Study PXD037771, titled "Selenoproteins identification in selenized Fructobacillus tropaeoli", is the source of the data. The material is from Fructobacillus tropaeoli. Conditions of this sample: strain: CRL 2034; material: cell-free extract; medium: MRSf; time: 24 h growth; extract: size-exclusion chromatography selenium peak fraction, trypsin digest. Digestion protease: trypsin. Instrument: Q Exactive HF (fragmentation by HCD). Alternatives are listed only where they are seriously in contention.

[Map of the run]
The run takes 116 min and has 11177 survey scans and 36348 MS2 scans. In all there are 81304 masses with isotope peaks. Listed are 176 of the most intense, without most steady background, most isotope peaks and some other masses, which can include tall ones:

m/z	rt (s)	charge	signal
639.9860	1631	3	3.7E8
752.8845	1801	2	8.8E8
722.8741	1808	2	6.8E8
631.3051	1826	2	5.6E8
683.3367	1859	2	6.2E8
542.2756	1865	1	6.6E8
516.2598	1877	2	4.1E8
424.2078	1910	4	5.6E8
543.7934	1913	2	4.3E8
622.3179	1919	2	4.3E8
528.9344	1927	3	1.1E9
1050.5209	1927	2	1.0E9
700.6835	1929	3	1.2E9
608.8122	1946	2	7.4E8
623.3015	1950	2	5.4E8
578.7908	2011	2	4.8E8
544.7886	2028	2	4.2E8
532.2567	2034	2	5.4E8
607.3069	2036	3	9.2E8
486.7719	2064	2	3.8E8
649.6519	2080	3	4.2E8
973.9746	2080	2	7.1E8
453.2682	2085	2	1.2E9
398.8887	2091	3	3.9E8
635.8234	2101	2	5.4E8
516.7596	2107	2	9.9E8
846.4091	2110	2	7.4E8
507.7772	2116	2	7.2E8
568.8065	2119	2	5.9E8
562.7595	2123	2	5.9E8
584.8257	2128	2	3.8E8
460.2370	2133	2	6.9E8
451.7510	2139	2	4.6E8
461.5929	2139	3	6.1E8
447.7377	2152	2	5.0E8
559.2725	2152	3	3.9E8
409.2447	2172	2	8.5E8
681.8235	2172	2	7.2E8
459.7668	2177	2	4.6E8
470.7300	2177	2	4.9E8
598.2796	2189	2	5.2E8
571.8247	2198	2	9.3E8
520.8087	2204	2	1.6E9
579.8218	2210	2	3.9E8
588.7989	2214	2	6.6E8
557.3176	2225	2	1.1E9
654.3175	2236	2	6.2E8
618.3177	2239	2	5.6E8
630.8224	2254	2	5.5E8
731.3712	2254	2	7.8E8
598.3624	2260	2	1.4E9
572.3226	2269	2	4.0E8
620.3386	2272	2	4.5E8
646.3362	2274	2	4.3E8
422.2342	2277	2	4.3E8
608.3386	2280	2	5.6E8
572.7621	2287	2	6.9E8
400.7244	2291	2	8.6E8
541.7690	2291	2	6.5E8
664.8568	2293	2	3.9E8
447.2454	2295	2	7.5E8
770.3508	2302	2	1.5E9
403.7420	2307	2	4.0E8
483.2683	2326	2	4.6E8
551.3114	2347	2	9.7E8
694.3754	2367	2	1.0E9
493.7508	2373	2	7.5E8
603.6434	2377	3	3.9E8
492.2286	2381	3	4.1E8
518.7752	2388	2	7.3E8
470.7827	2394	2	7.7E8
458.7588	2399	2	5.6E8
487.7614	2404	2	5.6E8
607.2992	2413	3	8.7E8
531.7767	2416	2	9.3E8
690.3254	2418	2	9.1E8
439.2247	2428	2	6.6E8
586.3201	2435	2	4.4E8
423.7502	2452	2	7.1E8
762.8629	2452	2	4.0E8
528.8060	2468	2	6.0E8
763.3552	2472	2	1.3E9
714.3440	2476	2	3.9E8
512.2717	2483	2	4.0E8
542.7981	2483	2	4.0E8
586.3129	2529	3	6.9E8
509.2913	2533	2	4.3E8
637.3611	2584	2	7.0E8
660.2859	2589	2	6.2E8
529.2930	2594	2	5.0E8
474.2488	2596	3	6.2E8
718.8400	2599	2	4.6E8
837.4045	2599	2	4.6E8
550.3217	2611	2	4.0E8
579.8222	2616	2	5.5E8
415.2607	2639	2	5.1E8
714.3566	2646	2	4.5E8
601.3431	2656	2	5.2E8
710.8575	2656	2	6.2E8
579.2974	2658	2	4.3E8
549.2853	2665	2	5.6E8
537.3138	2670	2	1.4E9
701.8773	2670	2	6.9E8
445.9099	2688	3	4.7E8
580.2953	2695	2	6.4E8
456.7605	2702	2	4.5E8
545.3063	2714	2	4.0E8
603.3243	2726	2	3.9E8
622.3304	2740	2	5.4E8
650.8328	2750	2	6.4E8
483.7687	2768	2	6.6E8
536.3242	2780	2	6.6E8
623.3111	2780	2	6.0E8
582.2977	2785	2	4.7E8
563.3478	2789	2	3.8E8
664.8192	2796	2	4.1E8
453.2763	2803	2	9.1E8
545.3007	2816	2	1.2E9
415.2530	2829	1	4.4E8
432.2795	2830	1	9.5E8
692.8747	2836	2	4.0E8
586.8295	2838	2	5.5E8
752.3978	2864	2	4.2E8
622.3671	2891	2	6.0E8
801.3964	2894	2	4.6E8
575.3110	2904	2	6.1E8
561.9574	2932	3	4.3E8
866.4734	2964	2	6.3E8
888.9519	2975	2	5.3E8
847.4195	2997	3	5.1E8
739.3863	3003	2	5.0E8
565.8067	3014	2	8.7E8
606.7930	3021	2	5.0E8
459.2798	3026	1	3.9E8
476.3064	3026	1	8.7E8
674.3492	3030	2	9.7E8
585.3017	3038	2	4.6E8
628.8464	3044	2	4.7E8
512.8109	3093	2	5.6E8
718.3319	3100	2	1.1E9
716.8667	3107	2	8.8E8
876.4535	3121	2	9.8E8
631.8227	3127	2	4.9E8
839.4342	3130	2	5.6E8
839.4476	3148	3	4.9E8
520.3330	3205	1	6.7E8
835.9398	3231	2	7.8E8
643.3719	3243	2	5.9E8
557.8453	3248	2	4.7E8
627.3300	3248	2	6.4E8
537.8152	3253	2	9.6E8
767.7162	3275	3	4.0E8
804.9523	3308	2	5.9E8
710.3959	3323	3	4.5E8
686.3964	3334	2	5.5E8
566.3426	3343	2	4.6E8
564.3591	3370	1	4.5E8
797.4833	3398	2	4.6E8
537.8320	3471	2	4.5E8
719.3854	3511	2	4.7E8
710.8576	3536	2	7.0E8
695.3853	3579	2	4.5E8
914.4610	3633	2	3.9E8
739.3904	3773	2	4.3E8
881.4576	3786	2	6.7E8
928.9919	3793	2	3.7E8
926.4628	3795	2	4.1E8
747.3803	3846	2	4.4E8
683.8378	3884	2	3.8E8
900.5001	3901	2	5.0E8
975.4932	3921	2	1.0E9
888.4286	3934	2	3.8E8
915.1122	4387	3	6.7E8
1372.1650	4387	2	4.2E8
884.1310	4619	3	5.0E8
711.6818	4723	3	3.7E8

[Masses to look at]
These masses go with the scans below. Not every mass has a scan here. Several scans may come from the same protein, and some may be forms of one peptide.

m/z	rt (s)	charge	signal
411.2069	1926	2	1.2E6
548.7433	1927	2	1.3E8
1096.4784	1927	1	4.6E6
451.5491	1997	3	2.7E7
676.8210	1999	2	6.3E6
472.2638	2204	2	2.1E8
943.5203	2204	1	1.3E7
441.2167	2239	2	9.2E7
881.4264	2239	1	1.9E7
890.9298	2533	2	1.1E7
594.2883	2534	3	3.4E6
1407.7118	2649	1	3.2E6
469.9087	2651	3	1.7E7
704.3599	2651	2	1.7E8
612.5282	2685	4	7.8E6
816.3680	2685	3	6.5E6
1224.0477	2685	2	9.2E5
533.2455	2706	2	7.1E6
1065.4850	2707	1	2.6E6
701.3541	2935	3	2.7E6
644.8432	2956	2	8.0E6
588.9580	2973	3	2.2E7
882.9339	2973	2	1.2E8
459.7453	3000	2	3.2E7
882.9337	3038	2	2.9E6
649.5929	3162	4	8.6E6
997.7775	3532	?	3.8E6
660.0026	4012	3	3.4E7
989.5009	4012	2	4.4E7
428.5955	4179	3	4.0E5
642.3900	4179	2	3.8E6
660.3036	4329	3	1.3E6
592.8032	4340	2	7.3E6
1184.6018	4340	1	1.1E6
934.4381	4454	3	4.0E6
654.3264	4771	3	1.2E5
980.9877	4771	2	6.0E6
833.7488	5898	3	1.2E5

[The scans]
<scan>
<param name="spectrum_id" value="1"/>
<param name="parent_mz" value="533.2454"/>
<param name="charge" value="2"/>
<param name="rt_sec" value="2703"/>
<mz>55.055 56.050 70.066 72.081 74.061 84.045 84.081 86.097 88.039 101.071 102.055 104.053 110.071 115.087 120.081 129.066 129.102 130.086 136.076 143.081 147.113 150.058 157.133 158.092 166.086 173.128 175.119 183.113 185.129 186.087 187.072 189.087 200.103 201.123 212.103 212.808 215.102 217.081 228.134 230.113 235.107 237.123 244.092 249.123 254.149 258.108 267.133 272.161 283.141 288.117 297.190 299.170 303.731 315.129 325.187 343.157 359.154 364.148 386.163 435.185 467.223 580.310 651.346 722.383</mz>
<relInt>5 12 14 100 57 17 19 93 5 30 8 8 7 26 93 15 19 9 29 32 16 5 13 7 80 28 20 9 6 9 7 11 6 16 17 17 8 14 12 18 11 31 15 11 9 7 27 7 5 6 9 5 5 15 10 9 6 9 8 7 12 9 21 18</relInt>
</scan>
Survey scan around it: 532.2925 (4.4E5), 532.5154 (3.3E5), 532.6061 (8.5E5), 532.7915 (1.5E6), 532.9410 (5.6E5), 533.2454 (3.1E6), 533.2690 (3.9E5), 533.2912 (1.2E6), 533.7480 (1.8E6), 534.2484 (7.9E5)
Fragment assignments: imm V = 72.081, imm T = 74.061, imm Q-17 = 84.045, imm D = 88.039, a2 = 101.071, imm F = 120.081, b2 = 129.066, y1 = 166.086, b3 = 228.134, y2-18 = 249.123, internal AAD = 258.108, y2 = 267.133, internal ADT = 288.117, internal DQA = 315.129, b4 = 343.157, internal AADT = 359.154, y3-18 = 364.148, y4-18 = 435.185
Interpretation: GAVDQAAADTF (confident)
Protein: Phosphoketolase (FTRO_0080320, A0A3F3H105)

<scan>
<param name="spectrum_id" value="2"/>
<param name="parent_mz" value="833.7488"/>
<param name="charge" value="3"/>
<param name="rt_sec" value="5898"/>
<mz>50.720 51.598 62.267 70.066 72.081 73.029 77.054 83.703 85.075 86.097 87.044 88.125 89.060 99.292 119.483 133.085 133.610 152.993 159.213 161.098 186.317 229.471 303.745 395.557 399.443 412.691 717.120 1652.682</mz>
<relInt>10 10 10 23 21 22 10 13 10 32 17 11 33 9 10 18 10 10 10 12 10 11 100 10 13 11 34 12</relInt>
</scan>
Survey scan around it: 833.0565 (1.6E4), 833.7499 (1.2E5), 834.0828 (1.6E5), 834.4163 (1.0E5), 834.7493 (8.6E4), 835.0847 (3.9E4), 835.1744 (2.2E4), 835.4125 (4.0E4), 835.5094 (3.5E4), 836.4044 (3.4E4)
Fragment assignments: none made
Interpretation: not identified

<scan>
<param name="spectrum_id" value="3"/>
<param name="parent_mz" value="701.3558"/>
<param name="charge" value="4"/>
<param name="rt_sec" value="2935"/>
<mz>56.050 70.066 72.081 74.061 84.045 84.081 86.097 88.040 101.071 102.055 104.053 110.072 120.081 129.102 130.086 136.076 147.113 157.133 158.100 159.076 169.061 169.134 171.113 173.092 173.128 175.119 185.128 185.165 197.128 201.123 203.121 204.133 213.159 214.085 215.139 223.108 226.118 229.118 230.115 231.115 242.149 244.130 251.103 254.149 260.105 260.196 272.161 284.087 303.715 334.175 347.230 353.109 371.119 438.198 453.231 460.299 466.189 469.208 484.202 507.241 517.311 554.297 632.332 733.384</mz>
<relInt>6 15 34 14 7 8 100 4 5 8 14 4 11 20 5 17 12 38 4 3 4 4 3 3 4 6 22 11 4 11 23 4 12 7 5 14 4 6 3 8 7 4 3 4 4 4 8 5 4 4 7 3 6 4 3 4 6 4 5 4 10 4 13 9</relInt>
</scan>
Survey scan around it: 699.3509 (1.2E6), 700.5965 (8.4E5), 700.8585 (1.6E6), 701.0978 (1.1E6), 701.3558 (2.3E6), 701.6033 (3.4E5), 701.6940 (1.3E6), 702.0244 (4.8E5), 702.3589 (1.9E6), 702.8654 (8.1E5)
Fragment assignments: none made
Interpretation: not identified

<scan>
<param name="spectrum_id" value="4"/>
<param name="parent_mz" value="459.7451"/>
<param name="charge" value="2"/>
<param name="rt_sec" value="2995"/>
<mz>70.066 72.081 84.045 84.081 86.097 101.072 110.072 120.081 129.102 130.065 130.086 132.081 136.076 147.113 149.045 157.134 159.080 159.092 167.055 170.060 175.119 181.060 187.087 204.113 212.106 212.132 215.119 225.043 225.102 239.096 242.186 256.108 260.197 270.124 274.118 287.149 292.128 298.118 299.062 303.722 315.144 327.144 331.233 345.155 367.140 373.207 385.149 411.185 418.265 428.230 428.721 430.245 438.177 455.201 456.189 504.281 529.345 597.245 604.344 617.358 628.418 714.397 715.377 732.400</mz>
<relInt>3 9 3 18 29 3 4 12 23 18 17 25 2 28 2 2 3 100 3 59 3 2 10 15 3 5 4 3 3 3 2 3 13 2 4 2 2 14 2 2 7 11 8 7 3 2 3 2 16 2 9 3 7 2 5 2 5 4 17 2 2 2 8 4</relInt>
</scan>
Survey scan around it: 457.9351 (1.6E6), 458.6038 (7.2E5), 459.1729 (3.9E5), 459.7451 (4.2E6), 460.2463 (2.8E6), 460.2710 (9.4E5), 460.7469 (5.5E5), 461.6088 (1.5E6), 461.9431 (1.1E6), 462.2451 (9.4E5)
Fragment assignments: imm Q-17 = 84.045, imm K-17 = 84.081, imm L/I = 86.097, imm Q = 101.072, y1-18 = 129.102, y1-17 = 130.086, y1 = 147.113, imm W = 159.092, y2-18 = 242.186, internal WS-18 = 256.108, y2 = 260.197, internal WS = 274.118, a2 = 287.149, b2-17 = 298.118, b2 = 315.144, internal WSA-18 = 327.144, y3 = 331.233, internal WSA = 345.155, y4 = 418.265, y5 = 604.344, y6-18 = 714.397, y6-17 = 715.377, y6 = 732.400
Interpretation: WQWSALK (confident)
Protein: Phosphoketolase (FTRO_0080320, A0A3F3H105)

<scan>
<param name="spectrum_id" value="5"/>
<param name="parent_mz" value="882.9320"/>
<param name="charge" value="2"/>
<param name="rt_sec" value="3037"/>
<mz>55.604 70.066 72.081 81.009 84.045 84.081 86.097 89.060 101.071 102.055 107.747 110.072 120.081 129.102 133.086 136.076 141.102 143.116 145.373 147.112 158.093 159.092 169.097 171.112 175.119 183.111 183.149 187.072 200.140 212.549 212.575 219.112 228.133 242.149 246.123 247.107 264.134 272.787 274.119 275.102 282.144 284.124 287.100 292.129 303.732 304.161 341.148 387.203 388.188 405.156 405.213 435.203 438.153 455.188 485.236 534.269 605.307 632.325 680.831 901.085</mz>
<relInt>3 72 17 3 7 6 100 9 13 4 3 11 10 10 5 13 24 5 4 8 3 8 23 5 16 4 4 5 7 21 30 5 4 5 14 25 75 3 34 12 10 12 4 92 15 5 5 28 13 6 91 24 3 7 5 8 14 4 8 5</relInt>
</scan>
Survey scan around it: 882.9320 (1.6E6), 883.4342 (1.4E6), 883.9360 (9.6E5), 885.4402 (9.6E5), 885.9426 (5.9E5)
Fragment assignments: imm P = 70.066, imm V = 72.081, imm E-18 = 84.045, imm L/I = 86.097, a1 = 101.071, imm E = 102.055, imm Y = 136.076, internal PA-28 = 141.102, internal AV-28 = 143.116, y1-17 = 158.093, internal PA = 169.097, internal AV = 171.112, y1 = 175.119, internal AD = 187.072, a2 = 264.134, b2-18 = 274.119, b2-17 = 275.102, internal PAD = 284.124, internal DGN = 287.100, b2 = 292.129, y2 = 304.161, internal PADG = 341.148, b3-18 = 387.203, b3-17 = 388.188, b3 = 405.213, y3 = 435.203, internal PADGN = 455.188, b4-17 = 485.236, y4 = 534.269, y5 = 605.307, y13(2+) = 680.831
Interpretation: QYLPADGNSTLAVMER (probable)
Protein: Phosphoketolase (FTRO_0080320, A0A3F3H105)

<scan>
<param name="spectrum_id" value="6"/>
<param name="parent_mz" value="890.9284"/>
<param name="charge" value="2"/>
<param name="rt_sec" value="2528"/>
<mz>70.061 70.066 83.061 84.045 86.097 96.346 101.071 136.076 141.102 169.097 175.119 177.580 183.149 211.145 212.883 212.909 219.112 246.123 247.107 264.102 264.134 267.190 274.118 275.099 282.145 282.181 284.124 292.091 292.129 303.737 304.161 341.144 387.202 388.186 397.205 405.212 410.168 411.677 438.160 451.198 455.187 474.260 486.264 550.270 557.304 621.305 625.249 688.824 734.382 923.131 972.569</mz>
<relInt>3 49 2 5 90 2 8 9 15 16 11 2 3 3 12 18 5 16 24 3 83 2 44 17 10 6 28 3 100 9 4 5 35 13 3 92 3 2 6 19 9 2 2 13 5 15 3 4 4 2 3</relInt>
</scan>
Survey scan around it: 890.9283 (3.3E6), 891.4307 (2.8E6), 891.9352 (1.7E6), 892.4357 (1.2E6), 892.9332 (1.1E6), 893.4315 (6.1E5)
Against scan 5, the neutral mass is about 15.99 Da heavier. The peaks in common include scan 5's b2, b3, y1 and y2. Moved by the same mass, divided by the ion's charge: that scan's y3 to 451.198, y4 to 550.270, y5 to 621.305, y13(2+) to 688.824.
Fragment assignments: imm P = 70.066, imm E-18 = 84.045, imm L/I = 86.097, a1 = 101.071, imm Y = 136.076, internal PA-28 = 141.102, internal PA = 169.097, y1 = 175.119, internal LP-28 = 183.149, internal LP = 211.145, a2 = 264.134, b2-18 = 274.118, b2-17 = 275.099, internal LPA = 282.181, internal PAD = 284.124, b2 = 292.129, y2 = 304.161, internal PADG = 341.144, b3-18 = 387.202, b3-17 = 388.186, internal LPAD = 397.205, b3 = 405.212, y3 = 451.198, internal PADGN = 455.187, y4-64 = 486.264, y4 = 550.270, y5-64 = 557.304, y5 = 621.305, y13(2+) = 688.824, y6 = 734.382
Interpretation: QYLPADGNSTLAVM[+15.9949]ER (confident)
Protein: Phosphoketolase (FTRO_0080320, A0A3F3H105)

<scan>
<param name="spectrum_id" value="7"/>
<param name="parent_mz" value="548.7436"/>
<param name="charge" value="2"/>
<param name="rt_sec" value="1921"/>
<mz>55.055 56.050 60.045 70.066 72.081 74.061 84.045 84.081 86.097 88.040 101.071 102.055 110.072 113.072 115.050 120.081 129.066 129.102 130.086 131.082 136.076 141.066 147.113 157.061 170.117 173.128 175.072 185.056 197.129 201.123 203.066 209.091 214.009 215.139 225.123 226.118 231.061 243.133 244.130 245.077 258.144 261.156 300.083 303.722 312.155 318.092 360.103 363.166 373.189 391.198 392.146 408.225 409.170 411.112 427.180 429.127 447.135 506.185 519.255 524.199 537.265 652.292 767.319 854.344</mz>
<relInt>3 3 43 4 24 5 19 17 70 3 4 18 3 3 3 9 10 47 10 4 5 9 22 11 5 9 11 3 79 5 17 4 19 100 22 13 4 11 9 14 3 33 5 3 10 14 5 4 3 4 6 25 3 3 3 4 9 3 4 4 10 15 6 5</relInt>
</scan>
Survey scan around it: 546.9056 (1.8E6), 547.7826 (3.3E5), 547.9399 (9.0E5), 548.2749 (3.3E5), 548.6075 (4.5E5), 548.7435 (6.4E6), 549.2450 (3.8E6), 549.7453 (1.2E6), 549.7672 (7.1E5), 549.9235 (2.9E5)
Fragment assignments: imm S = 60.045, imm E-18 = 84.045, imm K-17 = 84.081, imm L/I = 86.097, imm D = 88.040, a1 = 102.055, imm F = 120.081, y1-18 = 129.102, y1-17 = 130.086, y1 = 147.113, internal LS-28 = 173.128, internal SD-28 = 175.072, internal SD-18 = 185.056, internal LS = 201.123, internal SD = 203.066, a2 = 215.139, b2-18 = 225.123, internal DD = 231.061, b2 = 243.133, y2-17 = 244.130, internal DE = 245.077, y2 = 261.156, internal SDD-18 = 300.083, b3-18 = 312.155, internal SDD = 318.092, internal DDE = 360.103, y3-17 = 391.198, internal DEF = 392.146, y3 = 408.225, b4-18 = 427.180, internal SDDE = 447.135, internal DEFN = 506.185, y4-18 = 519.255, y4 = 537.265, y5 = 652.292, y6 = 767.319, y7 = 854.344
Interpretation: ELSDDEFNK (confident)
Protein: Phosphoketolase (FTRO_0080320, A0A3F3H105)

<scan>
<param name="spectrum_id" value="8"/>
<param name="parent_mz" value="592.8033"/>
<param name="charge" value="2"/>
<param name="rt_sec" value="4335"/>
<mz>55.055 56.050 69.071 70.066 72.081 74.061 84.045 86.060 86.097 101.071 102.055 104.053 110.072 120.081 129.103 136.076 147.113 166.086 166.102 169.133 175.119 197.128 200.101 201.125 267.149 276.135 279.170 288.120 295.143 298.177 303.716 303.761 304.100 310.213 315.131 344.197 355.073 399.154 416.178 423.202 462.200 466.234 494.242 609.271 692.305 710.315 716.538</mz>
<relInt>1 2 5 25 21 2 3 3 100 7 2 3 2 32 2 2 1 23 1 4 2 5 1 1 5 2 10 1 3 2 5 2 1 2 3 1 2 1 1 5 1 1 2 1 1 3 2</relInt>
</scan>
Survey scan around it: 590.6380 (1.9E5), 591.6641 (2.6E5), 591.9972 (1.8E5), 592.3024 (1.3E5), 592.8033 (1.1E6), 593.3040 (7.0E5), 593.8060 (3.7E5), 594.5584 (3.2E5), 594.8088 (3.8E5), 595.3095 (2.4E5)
Fragment assignments: imm P = 70.066, imm V = 72.081, imm T = 74.061, imm Q-17 = 84.045, imm L/I = 86.097, imm Q = 101.071, imm F = 120.081, y1 = 166.086, internal PV-28 = 169.133, internal PV = 197.128, internal QA = 200.101, a2 = 267.149, internal FQ = 276.135, y2 = 279.170, internal ADT = 288.120, b2 = 295.143, internal TPV = 298.177, internal PVI = 310.213, internal QAD = 315.131, internal QADT = 416.178, b3 = 423.202, internal FQAD = 462.200, b4 = 494.242, b5 = 609.271, b6-18 = 692.305, b6 = 710.315
Interpretation: FFQADTPVIF (confident)
Protein: Phosphoketolase (FTRO_0080320, A0A3F3H105)

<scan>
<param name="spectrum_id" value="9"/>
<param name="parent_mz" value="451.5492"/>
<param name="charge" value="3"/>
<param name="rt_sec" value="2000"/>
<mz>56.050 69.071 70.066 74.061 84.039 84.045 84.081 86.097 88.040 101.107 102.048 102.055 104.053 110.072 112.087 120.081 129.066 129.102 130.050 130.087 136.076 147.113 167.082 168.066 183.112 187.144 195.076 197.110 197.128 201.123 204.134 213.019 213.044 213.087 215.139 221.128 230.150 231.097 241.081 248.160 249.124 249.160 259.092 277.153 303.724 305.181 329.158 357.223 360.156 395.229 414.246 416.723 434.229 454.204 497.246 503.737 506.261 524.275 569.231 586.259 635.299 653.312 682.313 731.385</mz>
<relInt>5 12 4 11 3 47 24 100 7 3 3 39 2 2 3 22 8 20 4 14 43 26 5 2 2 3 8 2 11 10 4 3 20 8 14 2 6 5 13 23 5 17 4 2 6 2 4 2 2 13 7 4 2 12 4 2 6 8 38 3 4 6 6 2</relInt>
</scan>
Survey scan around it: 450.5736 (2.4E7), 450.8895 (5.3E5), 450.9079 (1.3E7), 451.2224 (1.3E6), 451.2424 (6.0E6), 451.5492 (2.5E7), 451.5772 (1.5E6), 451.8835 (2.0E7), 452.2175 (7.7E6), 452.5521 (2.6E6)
Fragment assignments: y1(2+) = 74.061, imm E-18 = 84.045, imm K-17 = 84.081, imm L/I = 86.097, imm D = 88.040, imm K = 101.107, a1 = 102.055, imm R-17 = 112.087, imm F = 120.081, y1-18 = 129.102, y1-17 = 130.087, y1 = 147.113, internal FT-28 = 221.128, y2-18 = 230.150, a2 = 231.097, b2-18 = 241.081, y2 = 248.160, internal FT = 249.124, b2 = 259.092, internal GRD = 329.158, y3 = 395.229, b4-18 = 454.204, y4-18 = 506.261, y4 = 524.275, b5-18 = 569.231, y5-18 = 635.299, y5 = 653.312, b6-18 = 682.313
Interpretation: EEGRDIEEFTK (confident)
Protein: Phosphoketolase (FTRO_0080320, A0A3F3H105)

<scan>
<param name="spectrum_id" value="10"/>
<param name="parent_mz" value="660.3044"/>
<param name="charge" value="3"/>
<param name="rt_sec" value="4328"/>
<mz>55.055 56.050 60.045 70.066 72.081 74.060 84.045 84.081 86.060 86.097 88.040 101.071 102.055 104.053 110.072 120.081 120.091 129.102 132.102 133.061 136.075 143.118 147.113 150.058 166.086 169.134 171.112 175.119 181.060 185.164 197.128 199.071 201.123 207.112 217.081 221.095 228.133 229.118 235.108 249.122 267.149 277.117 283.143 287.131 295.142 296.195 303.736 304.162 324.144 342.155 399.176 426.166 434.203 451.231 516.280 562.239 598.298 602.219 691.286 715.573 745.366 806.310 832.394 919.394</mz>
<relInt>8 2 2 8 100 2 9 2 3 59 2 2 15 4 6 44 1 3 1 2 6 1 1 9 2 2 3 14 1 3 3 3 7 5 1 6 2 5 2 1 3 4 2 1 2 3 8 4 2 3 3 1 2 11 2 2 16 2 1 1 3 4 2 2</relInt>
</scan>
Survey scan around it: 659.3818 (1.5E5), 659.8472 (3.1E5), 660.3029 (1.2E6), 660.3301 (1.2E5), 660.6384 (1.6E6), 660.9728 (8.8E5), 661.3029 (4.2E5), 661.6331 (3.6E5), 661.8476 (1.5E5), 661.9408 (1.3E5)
Fragment assignments: imm S = 60.045, imm V = 72.081, imm E-18 = 84.045, imm L/I = 86.097, imm D = 88.040, imm E = 102.055, imm H = 110.072, imm F = 120.081, imm Y = 136.075, y1 = 175.119, internal ES-18 = 199.071, internal DL-28 = 201.123, internal SF-28 = 207.112, internal ES = 217.081, internal DL = 229.118, internal SF = 235.108, internal FE-28 = 249.122, internal FF-28 = 267.149, internal FE = 277.117, y2-17 = 287.131, internal FF = 295.142, y2 = 304.162, b3-18 = 324.144, b3 = 342.155, b4 = 399.176, y3-17 = 434.203, y3 = 451.231, b5 = 562.239, y4 = 598.298, b6 = 691.286, y5 = 745.366, b7 = 806.310, y6 = 832.394, b8 = 919.394
Interpretation: GFHGYEDLVESFFFER (confident)
Protein: Phosphoketolase (FTRO_0080320, A0A3F3H105)

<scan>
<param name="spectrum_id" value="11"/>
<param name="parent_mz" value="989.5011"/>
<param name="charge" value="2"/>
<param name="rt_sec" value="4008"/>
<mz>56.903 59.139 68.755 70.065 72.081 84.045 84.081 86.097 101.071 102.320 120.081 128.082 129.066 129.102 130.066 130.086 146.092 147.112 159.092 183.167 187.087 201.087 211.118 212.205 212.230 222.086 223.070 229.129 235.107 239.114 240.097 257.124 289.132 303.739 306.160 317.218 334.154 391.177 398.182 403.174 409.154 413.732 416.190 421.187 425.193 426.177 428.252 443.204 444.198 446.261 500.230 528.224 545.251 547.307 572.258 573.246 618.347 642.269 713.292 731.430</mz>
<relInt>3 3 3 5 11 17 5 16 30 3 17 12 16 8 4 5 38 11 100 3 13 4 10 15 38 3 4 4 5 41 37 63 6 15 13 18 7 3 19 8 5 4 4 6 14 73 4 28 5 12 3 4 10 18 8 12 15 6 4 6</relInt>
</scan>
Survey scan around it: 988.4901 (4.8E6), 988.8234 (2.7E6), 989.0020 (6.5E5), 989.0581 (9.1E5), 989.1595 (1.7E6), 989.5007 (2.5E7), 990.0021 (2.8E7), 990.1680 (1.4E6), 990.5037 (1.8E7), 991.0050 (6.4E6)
Fragment assignments: imm V = 72.081, imm E-18 = 84.045, imm K-17 = 84.081, imm L/I = 86.097, a1 = 101.071, imm F = 120.081, y1-18 = 129.102, y1-17 = 130.086, y1 = 147.112, imm W = 159.092, internal AE = 201.087, a2 = 229.129, internal FS = 235.107, b2-18 = 239.114, b2-17 = 240.097, b2 = 257.124, internal WF-28 = 306.160, y3 = 317.218, internal WF = 334.154, internal WFS-18 = 403.174, internal WFS = 421.187, b3-18 = 425.193, b3-17 = 426.177, y4-18 = 428.252, b3 = 443.204, y4 = 446.261, y5 = 547.307, b4-18 = 572.258, b4-17 = 573.246, y6 = 618.347, y7 = 731.430
Interpretation: QQWFSAAEAEVLATEGLK (probable)
Protein: Phosphoketolase (FTRO_0080320, A0A3F3H105)

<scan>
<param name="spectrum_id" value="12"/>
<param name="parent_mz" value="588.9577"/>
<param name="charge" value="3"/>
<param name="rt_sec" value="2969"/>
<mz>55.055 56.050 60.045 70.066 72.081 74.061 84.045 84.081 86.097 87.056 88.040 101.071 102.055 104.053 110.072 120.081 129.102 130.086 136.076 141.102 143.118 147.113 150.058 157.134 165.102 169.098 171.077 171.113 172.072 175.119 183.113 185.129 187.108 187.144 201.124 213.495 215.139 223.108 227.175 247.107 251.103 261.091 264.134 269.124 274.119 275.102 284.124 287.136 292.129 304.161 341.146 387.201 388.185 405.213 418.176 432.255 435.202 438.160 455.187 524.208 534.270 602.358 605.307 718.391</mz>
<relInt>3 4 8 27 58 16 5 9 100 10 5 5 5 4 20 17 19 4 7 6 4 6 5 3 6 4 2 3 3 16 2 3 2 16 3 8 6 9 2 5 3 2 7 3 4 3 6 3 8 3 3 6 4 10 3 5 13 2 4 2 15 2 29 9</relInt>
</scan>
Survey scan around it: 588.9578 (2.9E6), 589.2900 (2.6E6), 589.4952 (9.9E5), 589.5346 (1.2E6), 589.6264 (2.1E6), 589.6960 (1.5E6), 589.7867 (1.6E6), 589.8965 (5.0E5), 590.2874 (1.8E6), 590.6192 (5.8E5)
The same neutral mass as scan 5, in a different charge state. The peaks in common include scan 5's b2, b3, y1, y2, y3, y4 and y5.
Fragment assignments: imm S = 60.045, imm P = 70.066, imm V = 72.081, imm T = 74.061, imm E-18 = 84.045, imm L/I = 86.097, imm N = 87.056, imm D = 88.040, a1 = 101.071, imm E = 102.055, imm M = 104.053, imm Y = 136.076, internal PA-28 = 141.102, internal AV-28 = 143.118, internal LA-28 = 157.134, internal PA = 169.098, internal AV = 171.113, internal GN = 172.072, y1 = 175.119, internal LA = 185.129, internal TL-28 = 187.144, internal TL = 215.139, internal ME = 261.091, a2 = 264.134, b2-18 = 274.119, b2-17 = 275.102, internal PAD = 284.124, y2-17 = 287.136, b2 = 292.129, y2 = 304.161, internal PADG = 341.146, b3-18 = 387.201, b3-17 = 388.185, b3 = 405.213, y3-17 = 418.176, y3 = 435.202, internal PADGN = 455.187, y4 = 534.270, y5 = 605.307, y6 = 718.391
Interpretation: QYLPADGNSTLAVMER (confident)
Protein: Phosphoketolase (FTRO_0080320, A0A3F3H105)

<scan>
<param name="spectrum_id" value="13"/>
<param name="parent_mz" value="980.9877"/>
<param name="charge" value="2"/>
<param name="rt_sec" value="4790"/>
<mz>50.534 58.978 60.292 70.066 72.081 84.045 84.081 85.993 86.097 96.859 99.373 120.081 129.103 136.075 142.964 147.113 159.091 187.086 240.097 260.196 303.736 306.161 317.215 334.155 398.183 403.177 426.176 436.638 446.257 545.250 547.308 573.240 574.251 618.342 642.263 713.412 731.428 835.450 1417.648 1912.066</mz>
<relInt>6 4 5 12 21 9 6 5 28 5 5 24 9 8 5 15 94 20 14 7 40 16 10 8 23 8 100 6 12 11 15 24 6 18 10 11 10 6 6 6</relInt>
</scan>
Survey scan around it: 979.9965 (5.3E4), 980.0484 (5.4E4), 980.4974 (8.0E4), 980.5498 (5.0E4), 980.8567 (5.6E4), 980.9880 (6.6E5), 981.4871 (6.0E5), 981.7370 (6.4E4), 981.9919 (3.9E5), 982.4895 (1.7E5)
Compared with scan 11, this peptide measures about 17.03 Da lighter. Recurring here: scan 11's y1, y3, y4, y5, y6 and y7. Moved by the same mass: that scan's b2 to 240.097, b3 to 426.176.
Fragment assignments: imm V = 72.081, a1 = 84.045, imm K-17 = 84.081, imm L/I = 86.097, imm F = 120.081, y1-18 = 129.103, y1 = 147.113, imm W = 159.091, b2 = 240.097, y2 = 260.196, internal WF-28 = 306.161, y3 = 317.215, internal WF = 334.155, a3 = 398.183, b3 = 426.176, y4 = 446.257, a4 = 545.250, y5 = 547.308, b4 = 573.240, y6 = 618.342, b5-18 = 642.263, y7-18 = 713.412, y7 = 731.428
Interpretation: [-17.0265]-QQWFSAAEAEVLATEGLK (confident)
Protein: Phosphoketolase (FTRO_0080320, A0A3F3H105)

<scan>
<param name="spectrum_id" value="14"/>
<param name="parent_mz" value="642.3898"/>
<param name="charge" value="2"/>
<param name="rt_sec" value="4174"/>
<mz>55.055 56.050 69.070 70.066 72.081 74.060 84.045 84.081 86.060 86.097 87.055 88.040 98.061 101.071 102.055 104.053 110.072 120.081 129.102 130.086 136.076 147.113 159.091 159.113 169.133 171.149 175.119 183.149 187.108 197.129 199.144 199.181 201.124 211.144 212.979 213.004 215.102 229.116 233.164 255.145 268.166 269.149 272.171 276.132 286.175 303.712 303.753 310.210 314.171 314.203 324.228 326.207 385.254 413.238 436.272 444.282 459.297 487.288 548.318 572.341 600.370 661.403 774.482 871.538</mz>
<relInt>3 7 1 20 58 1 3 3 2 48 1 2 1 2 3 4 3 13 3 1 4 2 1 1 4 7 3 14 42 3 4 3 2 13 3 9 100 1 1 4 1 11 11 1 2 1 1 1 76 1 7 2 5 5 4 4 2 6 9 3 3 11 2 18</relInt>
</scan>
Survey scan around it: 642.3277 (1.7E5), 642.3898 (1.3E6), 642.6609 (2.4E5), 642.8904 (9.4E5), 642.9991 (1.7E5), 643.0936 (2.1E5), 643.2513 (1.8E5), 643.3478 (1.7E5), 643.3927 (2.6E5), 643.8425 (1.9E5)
Fragment assignments: imm P = 70.066, imm V = 72.081, imm L/I = 86.097, a1 = 88.040, imm Y = 136.076, internal VP-28 = 169.133, internal VV-28 = 171.149, y1 = 175.119, internal PL-28 = 183.149, a2 = 187.108, internal VP = 197.129, internal VV = 199.144, internal PL = 211.144, b2 = 215.102, y2-17 = 255.145, y2 = 272.171, a3 = 286.175, internal VPL = 310.210, b3 = 314.171, internal PLL = 324.228, y3 = 385.254, b4 = 413.238, y7(2+) = 436.272, internal PLLY = 487.288, y4 = 548.318, internal PLLYI = 600.370, y5 = 661.403, y6 = 774.482, y7 = 871.538
Interpretation: DVVVPLLYIPR (confident)
Protein: N-acetylmuramoyl-L-alanine amidase (FTRO_0020720, A0A3F3GXS2)

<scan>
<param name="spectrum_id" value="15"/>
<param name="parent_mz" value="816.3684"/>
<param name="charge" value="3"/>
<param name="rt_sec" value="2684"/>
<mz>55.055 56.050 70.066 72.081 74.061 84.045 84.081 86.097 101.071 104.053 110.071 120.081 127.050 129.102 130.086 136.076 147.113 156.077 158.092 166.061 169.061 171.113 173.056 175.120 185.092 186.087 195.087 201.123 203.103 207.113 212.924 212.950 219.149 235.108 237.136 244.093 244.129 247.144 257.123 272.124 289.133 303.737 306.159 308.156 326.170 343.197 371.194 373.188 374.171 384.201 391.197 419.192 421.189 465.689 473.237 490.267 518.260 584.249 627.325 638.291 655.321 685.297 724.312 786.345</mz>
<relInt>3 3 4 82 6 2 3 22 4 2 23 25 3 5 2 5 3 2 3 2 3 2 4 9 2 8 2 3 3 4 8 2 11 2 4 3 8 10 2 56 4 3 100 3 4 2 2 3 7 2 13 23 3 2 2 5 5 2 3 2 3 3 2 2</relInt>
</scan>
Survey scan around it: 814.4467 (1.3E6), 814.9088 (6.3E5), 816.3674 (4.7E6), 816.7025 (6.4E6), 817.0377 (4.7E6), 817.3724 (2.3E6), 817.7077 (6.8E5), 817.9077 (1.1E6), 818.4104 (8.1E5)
Fragment assignments: imm V = 72.081, imm T = 74.061, imm E-18 = 84.045, imm L/I = 86.097, imm M = 104.053, imm H = 110.071, imm F = 120.081, imm Y = 136.076, y1-17 = 158.092, b2 = 173.056, y1 = 175.120, internal TT-18 = 185.092, internal HG = 195.087, internal TT = 203.103, internal VF-28 = 219.149, internal VH = 237.136, a3 = 244.129, internal VF = 247.144, b3 = 272.124, y2-17 = 289.133, y2 = 306.159, internal FVH = 384.201, a4 = 391.197, b4 = 419.192, y3 = 421.189, a5 = 490.267, b5 = 518.260, y4 = 584.249, a6 = 627.325, b11(2+) = 638.291, b6 = 655.321, y5 = 685.297, b13(2+) = 724.312, y6 = 786.345
Interpretation: GDVFVHGYREDGDITTTYDMR (confident)
Protein: Phosphoketolase (FTRO_0080320, A0A3F3H105)

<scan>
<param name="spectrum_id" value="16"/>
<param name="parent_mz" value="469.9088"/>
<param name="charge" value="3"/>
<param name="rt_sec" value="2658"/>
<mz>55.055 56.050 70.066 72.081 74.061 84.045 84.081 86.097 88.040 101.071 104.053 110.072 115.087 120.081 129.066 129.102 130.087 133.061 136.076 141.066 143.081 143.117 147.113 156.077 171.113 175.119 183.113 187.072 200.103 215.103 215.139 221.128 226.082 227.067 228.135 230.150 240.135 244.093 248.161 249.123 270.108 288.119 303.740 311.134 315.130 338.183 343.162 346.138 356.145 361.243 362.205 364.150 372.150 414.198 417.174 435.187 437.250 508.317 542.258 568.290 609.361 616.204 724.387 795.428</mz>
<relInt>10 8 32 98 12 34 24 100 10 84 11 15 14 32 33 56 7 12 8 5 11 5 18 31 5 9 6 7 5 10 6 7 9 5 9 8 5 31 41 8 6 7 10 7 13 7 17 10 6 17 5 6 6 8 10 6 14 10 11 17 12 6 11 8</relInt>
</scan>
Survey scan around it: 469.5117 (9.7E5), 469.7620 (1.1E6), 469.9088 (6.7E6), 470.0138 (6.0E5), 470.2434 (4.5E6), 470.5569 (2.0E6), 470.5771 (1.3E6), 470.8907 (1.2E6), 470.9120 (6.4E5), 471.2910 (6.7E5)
Against scan 1, this peptide measures about 342.23 Da heavier. Recurring here: that scan's b2, b3 and b4. Shifted by that mass: scan 1's y1 to 508.317 (y4 here), y2 to 609.361 (y5 here).
Fragment assignments: imm V = 72.081, y1(2+) = 74.061, imm Q-17 = 84.045, imm K-17 = 84.081, imm L/I = 86.097, imm D = 88.040, a2 = 101.071, internal AA-28 = 115.087, imm F = 120.081, b2 = 129.066, y1-18 = 129.102, y1-17 = 130.087, internal AA = 143.081, internal AV-28 = 143.117, y1 = 147.113, internal AV = 171.113, internal AD = 187.072, internal QA = 200.103, internal VD = 215.103, internal IT = 215.139, internal TF-28 = 221.128, b3 = 228.135, y2-18 = 230.150, internal DQ = 244.093, y2 = 248.161, internal TF = 249.123, internal ADT-18 = 270.108, internal ADT = 288.119, internal DQA = 315.130, b4 = 343.162, internal DTF-18 = 346.138, y3 = 361.243, internal TFI = 362.205, internal DTF = 364.150, internal AVDQ = 414.198, internal ADTF = 435.187, y4 = 508.317, b6 = 542.258, y5 = 609.361, y6 = 724.387, y7 = 795.428
Interpretation: GAVDQAAADTFITK (confident)
Protein: Phosphoketolase (FTRO_0080320, A0A3F3H105)

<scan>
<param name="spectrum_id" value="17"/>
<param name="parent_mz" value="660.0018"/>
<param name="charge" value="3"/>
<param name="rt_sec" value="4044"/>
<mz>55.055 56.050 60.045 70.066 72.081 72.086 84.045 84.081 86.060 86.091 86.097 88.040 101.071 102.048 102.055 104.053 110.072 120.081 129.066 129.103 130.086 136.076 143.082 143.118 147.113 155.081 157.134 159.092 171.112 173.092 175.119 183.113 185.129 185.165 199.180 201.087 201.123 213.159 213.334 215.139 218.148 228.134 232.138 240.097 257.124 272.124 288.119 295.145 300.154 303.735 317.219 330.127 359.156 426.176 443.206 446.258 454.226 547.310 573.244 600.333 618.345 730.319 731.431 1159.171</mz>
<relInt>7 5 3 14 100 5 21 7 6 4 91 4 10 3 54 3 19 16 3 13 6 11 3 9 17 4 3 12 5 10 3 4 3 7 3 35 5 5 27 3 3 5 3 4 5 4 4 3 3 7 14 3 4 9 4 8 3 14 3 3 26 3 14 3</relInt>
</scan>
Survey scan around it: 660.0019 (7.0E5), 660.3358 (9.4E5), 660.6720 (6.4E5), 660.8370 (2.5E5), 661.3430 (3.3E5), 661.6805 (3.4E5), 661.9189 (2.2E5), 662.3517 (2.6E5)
Same neutral mass as scan 11, at another charge. The peaks in common include that scan's b2, b3, y1, y3, y4, y5, y6 and y7.
Fragment assignments: imm S = 60.045, imm V = 72.081, imm E-18 = 84.045, imm K-17 = 84.081, imm L/I = 86.097, a1 = 101.071, imm E = 102.055, imm F = 120.081, y1-18 = 129.103, y1-17 = 130.086, internal AA = 143.082, internal GL-28 = 143.118, y1 = 147.113, internal AT-18 = 155.081, internal LA-28 = 157.134, imm W = 159.092, internal GL = 171.112, internal AT = 173.092, internal LA = 185.129, internal VL-28 = 185.165, internal AE = 201.087, internal VL = 213.159, b2-17 = 240.097, b2 = 257.124, internal AAE = 272.124, internal TEG = 288.119, internal AEV = 300.154, y3 = 317.219, internal EAE = 330.127, internal SAAE = 359.156, b3-17 = 426.176, b3 = 443.206, y4 = 446.258, y5 = 547.310, b4-17 = 573.244, y6-18 = 600.333, y6 = 618.345, y7 = 731.431
Interpretation: QQWFSAAEAEVLATEGLK (probable)
Protein: Phosphoketolase (FTRO_0080320, A0A3F3H105)

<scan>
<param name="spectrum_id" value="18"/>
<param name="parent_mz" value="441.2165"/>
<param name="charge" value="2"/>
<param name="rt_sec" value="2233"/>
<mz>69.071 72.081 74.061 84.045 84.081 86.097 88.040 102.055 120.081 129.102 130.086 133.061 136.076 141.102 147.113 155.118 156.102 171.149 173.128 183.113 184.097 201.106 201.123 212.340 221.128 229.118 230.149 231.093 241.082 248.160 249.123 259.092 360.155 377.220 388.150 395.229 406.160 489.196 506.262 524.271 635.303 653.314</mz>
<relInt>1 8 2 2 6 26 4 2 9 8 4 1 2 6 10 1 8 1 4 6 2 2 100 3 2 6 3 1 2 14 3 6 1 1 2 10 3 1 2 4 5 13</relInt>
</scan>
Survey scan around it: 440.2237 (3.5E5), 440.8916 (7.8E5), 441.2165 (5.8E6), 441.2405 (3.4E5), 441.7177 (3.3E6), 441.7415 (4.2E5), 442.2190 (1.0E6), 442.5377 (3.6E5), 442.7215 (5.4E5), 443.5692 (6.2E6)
Compared with scan 9, the neutral mass is about 471.21 Da lighter. The peaks in common include scan 9's y1, y2, y3, y4 and y5.
Fragment assignments: imm T = 74.061, imm E-18 = 84.045, imm K-17 = 84.081, imm L/I = 86.097, a1 = 88.040, imm E = 102.055, imm F = 120.081, y1-18 = 129.102, y1-17 = 130.086, y1 = 147.113, a2 = 201.123, internal FT-28 = 221.128, b2 = 229.118, y2-18 = 230.149, internal EE-18 = 241.082, y2 = 248.160, internal FT = 249.123, internal EE = 259.092, y3-18 = 377.220, internal EEF-18 = 388.150, y3 = 395.229, internal EEF = 406.160, y4-18 = 506.262, y4 = 524.271, y5-18 = 635.303, y5 = 653.314
Interpretation: DIEEFTK (confident)
Protein: Phosphoketolase (FTRO_0080320, A0A3F3H105)

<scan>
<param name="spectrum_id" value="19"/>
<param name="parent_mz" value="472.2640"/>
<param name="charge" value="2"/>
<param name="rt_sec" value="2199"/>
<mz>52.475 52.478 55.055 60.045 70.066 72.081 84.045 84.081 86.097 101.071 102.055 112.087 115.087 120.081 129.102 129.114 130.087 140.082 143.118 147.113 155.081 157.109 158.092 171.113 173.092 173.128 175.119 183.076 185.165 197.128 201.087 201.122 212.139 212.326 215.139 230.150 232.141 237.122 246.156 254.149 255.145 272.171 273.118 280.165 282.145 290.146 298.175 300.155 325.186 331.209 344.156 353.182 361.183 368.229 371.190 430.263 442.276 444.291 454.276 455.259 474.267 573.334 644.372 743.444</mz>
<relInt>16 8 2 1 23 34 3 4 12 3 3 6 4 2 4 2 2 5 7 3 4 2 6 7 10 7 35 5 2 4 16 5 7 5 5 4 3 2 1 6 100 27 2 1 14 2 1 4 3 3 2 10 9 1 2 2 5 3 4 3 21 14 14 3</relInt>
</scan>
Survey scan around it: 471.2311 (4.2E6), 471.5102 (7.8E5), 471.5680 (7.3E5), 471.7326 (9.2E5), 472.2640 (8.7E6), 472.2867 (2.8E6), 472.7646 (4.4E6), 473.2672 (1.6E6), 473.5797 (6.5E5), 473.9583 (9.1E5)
Fragment assignments: imm V = 72.081, imm E-18 = 84.045, imm L/I = 86.097, a1 = 102.055, imm R-17 = 112.087, imm R = 129.114, internal AV-28 = 143.118, y1-18 = 157.109, y1-17 = 158.092, internal AV = 171.113, a2 = 173.092, y1 = 175.119, b2-18 = 183.076, b2 = 201.087, y2-17 = 273.118, b3-18 = 282.145, y2 = 290.146, b3 = 300.155, y3-17 = 344.156, b4-18 = 353.182, y3 = 361.183, b4 = 371.190, y4 = 474.267, y5 = 573.334, y6 = 644.372, y7 = 743.444
Interpretation: EAVAVLADR (confident)
Protein: Phosphoketolase (FTRO_0080320, A0A3F3H105)

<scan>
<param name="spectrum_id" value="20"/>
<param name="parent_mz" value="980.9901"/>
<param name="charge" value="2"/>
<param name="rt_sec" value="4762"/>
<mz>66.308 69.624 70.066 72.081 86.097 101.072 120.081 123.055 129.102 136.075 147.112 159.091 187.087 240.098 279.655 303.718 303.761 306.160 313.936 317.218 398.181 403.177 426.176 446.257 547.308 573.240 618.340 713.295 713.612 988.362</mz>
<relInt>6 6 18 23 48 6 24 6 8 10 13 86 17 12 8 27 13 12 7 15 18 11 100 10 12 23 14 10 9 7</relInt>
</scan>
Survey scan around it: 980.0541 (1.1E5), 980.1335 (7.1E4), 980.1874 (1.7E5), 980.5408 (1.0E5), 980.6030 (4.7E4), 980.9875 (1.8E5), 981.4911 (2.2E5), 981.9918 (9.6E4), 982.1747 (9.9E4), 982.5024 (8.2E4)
The same precursor as scan 13 and at about the same time. Shared peaks include that scan's b2, b3, b4, y1, y3, y4, y5 and y6.
Fragment assignments: imm V = 72.081, imm L/I = 86.097, imm Q = 101.072, imm F = 120.081, y1-18 = 129.102, y1 = 147.112, imm W = 159.091, b2 = 240.098, y3 = 317.218, a3 = 398.181, b3 = 426.176, y4 = 446.257, y5 = 547.308, b4 = 573.240, y6 = 618.340, b6-18 = 713.295
Interpretation: [-17.0265]-QQWFSAAEAEVLATEGLK (probable)
Protein: Phosphoketolase (FTRO_0080320, A0A3F3H105)

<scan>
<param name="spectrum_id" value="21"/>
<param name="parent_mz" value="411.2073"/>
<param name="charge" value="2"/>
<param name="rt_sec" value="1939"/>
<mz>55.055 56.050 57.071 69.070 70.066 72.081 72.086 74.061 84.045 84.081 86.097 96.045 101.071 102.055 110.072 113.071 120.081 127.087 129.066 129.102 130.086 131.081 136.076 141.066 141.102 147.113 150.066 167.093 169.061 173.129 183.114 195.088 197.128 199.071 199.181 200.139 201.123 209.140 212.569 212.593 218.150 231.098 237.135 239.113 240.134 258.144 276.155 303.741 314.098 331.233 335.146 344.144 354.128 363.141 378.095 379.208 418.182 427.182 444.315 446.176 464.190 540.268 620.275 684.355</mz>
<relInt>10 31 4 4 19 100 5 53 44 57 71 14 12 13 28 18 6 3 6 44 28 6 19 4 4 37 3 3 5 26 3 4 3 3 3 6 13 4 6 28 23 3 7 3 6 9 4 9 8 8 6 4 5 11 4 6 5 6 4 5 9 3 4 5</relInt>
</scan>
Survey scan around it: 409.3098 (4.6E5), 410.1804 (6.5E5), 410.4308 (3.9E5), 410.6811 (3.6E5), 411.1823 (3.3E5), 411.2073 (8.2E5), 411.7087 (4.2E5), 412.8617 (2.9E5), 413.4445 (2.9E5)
Fragment assignments: imm K-17 = 84.081, imm L/I = 86.097, y1-18 = 129.102, y1-17 = 130.086, y1 = 147.113, b2-64 = 199.071, y2-18 = 200.139, y2-17 = 201.123, y2 = 218.150, b3-64 = 314.098, y3 = 331.233, internal DDI = 344.144, b3 = 378.095, prec-64(2+) = 379.208, b4-64 = 427.182, y4 = 444.315, b5-64 = 540.268
Interpretation: M[+15.9949]DDILAK (probable)
Protein: Phosphoketolase (FTRO_0080320, A0A3F3H105)

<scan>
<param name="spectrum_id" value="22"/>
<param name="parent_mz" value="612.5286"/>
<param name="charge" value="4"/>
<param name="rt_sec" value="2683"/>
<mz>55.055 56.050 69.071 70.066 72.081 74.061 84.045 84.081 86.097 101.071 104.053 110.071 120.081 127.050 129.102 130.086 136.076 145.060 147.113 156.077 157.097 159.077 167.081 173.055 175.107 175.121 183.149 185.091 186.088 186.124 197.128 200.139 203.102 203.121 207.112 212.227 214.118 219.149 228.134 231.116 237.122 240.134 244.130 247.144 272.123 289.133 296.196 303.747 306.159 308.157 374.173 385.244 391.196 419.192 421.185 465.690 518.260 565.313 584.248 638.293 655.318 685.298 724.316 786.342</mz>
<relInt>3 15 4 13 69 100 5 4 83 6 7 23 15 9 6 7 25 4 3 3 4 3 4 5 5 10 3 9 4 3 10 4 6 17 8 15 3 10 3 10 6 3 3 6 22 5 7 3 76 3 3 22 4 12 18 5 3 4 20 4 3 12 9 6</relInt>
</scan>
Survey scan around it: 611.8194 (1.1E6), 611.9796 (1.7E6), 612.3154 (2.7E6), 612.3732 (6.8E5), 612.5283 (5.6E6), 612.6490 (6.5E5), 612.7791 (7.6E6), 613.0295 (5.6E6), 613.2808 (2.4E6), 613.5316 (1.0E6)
The same neutral mass as scan 15, at another charge and at about the same time. The peaks in common include that scan's b11(2+), b13(2+), y1, y2, y3, y4, y5 and y6.
Fragment assignments: imm V = 72.081, imm T = 74.061, imm E-18 = 84.045, imm L/I = 86.097, imm M = 104.053, imm H = 110.071, imm F = 120.081, imm Y = 136.076, a2 = 145.060, b2 = 173.055, internal TT-28 = 175.107, y1 = 175.121, internal TT-18 = 185.091, internal TT = 203.102, internal VF-28 = 219.149, a3 = 244.130, internal VF = 247.144, b3 = 272.123, y2-17 = 289.133, y2 = 306.159, a4 = 391.196, b4 = 419.192, y3 = 421.185, b5 = 518.260, y4 = 584.248, b11(2+) = 638.293, b6 = 655.318, y5 = 685.298, b13(2+) = 724.316, y6 = 786.342
Interpretation: GDVFVHGYREDGDITTTYDMR (confident)
Protein: Phosphoketolase (FTRO_0080320, A0A3F3H105)

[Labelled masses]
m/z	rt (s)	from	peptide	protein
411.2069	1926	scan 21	M[+15.9949]DDILAK	Phosphoketolase (A0A3F3H105)
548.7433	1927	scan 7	ELSDDEFNK	Phosphoketolase (A0A3F3H105)
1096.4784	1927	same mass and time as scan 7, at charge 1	ELSDDEFNK	Phosphoketolase (A0A3F3H105)
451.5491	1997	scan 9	EEGRDIEEFTK	Phosphoketolase (A0A3F3H105)
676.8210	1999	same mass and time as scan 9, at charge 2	EEGRDIEEFTK	Phosphoketolase (A0A3F3H105)
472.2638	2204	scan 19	EAVAVLADR	Phosphoketolase (A0A3F3H105)
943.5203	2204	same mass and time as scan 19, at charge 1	EAVAVLADR	Phosphoketolase (A0A3F3H105)
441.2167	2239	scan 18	DIEEFTK	Phosphoketolase (A0A3F3H105)
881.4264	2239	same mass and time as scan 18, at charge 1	DIEEFTK	Phosphoketolase (A0A3F3H105)
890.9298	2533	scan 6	QYLPADGNSTLAVM[+15.9949]ER	Phosphoketolase (A0A3F3H105)
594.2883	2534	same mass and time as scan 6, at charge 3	QYLPADGNSTLAVM[+15.9949]ER	Phosphoketolase (A0A3F3H105)
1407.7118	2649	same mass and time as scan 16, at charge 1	GAVDQAAADTFITK	Phosphoketolase (A0A3F3H105)
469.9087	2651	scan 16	GAVDQAAADTFITK	Phosphoketolase (A0A3F3H105)
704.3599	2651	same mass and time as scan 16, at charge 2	GAVDQAAADTFITK	Phosphoketolase (A0A3F3H105)
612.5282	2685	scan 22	GDVFVHGYREDGDITTTYDMR	Phosphoketolase (A0A3F3H105)
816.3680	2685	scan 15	GDVFVHGYREDGDITTTYDMR	Phosphoketolase (A0A3F3H105)
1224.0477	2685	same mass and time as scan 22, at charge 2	GDVFVHGYREDGDITTTYDMR	Phosphoketolase (A0A3F3H105)
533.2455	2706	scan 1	GAVDQAAADTF	Phosphoketolase (A0A3F3H105)
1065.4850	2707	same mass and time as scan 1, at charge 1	GAVDQAAADTF	Phosphoketolase (A0A3F3H105)
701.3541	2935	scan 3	no label	-
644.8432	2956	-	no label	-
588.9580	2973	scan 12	QYLPADGNSTLAVMER	Phosphoketolase (A0A3F3H105)
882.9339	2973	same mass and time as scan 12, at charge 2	QYLPADGNSTLAVMER	Phosphoketolase (A0A3F3H105)
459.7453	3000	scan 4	WQWSALK	Phosphoketolase (A0A3F3H105)
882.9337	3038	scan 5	QYLPADGNSTLAVMER	Phosphoketolase (A0A3F3H105)
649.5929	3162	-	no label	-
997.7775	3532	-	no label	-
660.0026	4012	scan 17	QQWFSAAEAEVLATEGLK	Phosphoketolase (A0A3F3H105)
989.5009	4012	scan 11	QQWFSAAEAEVLATEGLK	Phosphoketolase (A0A3F3H105)
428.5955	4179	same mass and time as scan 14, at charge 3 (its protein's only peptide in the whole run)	DVVVPLLYIPR	N-acetylmuramoyl-L-alanine amidase (A0A3F3GXS2) (rests on one peptide)
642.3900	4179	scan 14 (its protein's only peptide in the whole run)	DVVVPLLYIPR	N-acetylmuramoyl-L-alanine amidase (A0A3F3GXS2) (rests on one peptide)
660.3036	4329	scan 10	GFHGYEDLVESFFFER	Phosphoketolase (A0A3F3H105)
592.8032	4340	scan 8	FFQADTPVIF	Phosphoketolase (A0A3F3H105)
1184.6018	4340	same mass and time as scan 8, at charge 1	FFQADTPVIF	Phosphoketolase (A0A3F3H105)
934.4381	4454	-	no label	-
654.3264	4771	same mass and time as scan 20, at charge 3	[-17.0265]-QQWFSAAEAEVLATEGLK	Phosphoketolase (A0A3F3H105)
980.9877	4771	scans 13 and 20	[-17.0265]-QQWFSAAEAEVLATEGLK	Phosphoketolase (A0A3F3H105)
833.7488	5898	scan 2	no label	-

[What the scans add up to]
- Scans 1, 4, 5, 6, 7, 8, 9, 10, 11, 12, 13, 15, 16, 17, 18, 19, 20, 21 and 22: 13 peptides of Phosphoketolase (FTRO_0080320, A0A3F3H105). These scans cover residues 574-589, 608-625, 693-727, 731-751, 764-793 and 800-817 of its 817 residues.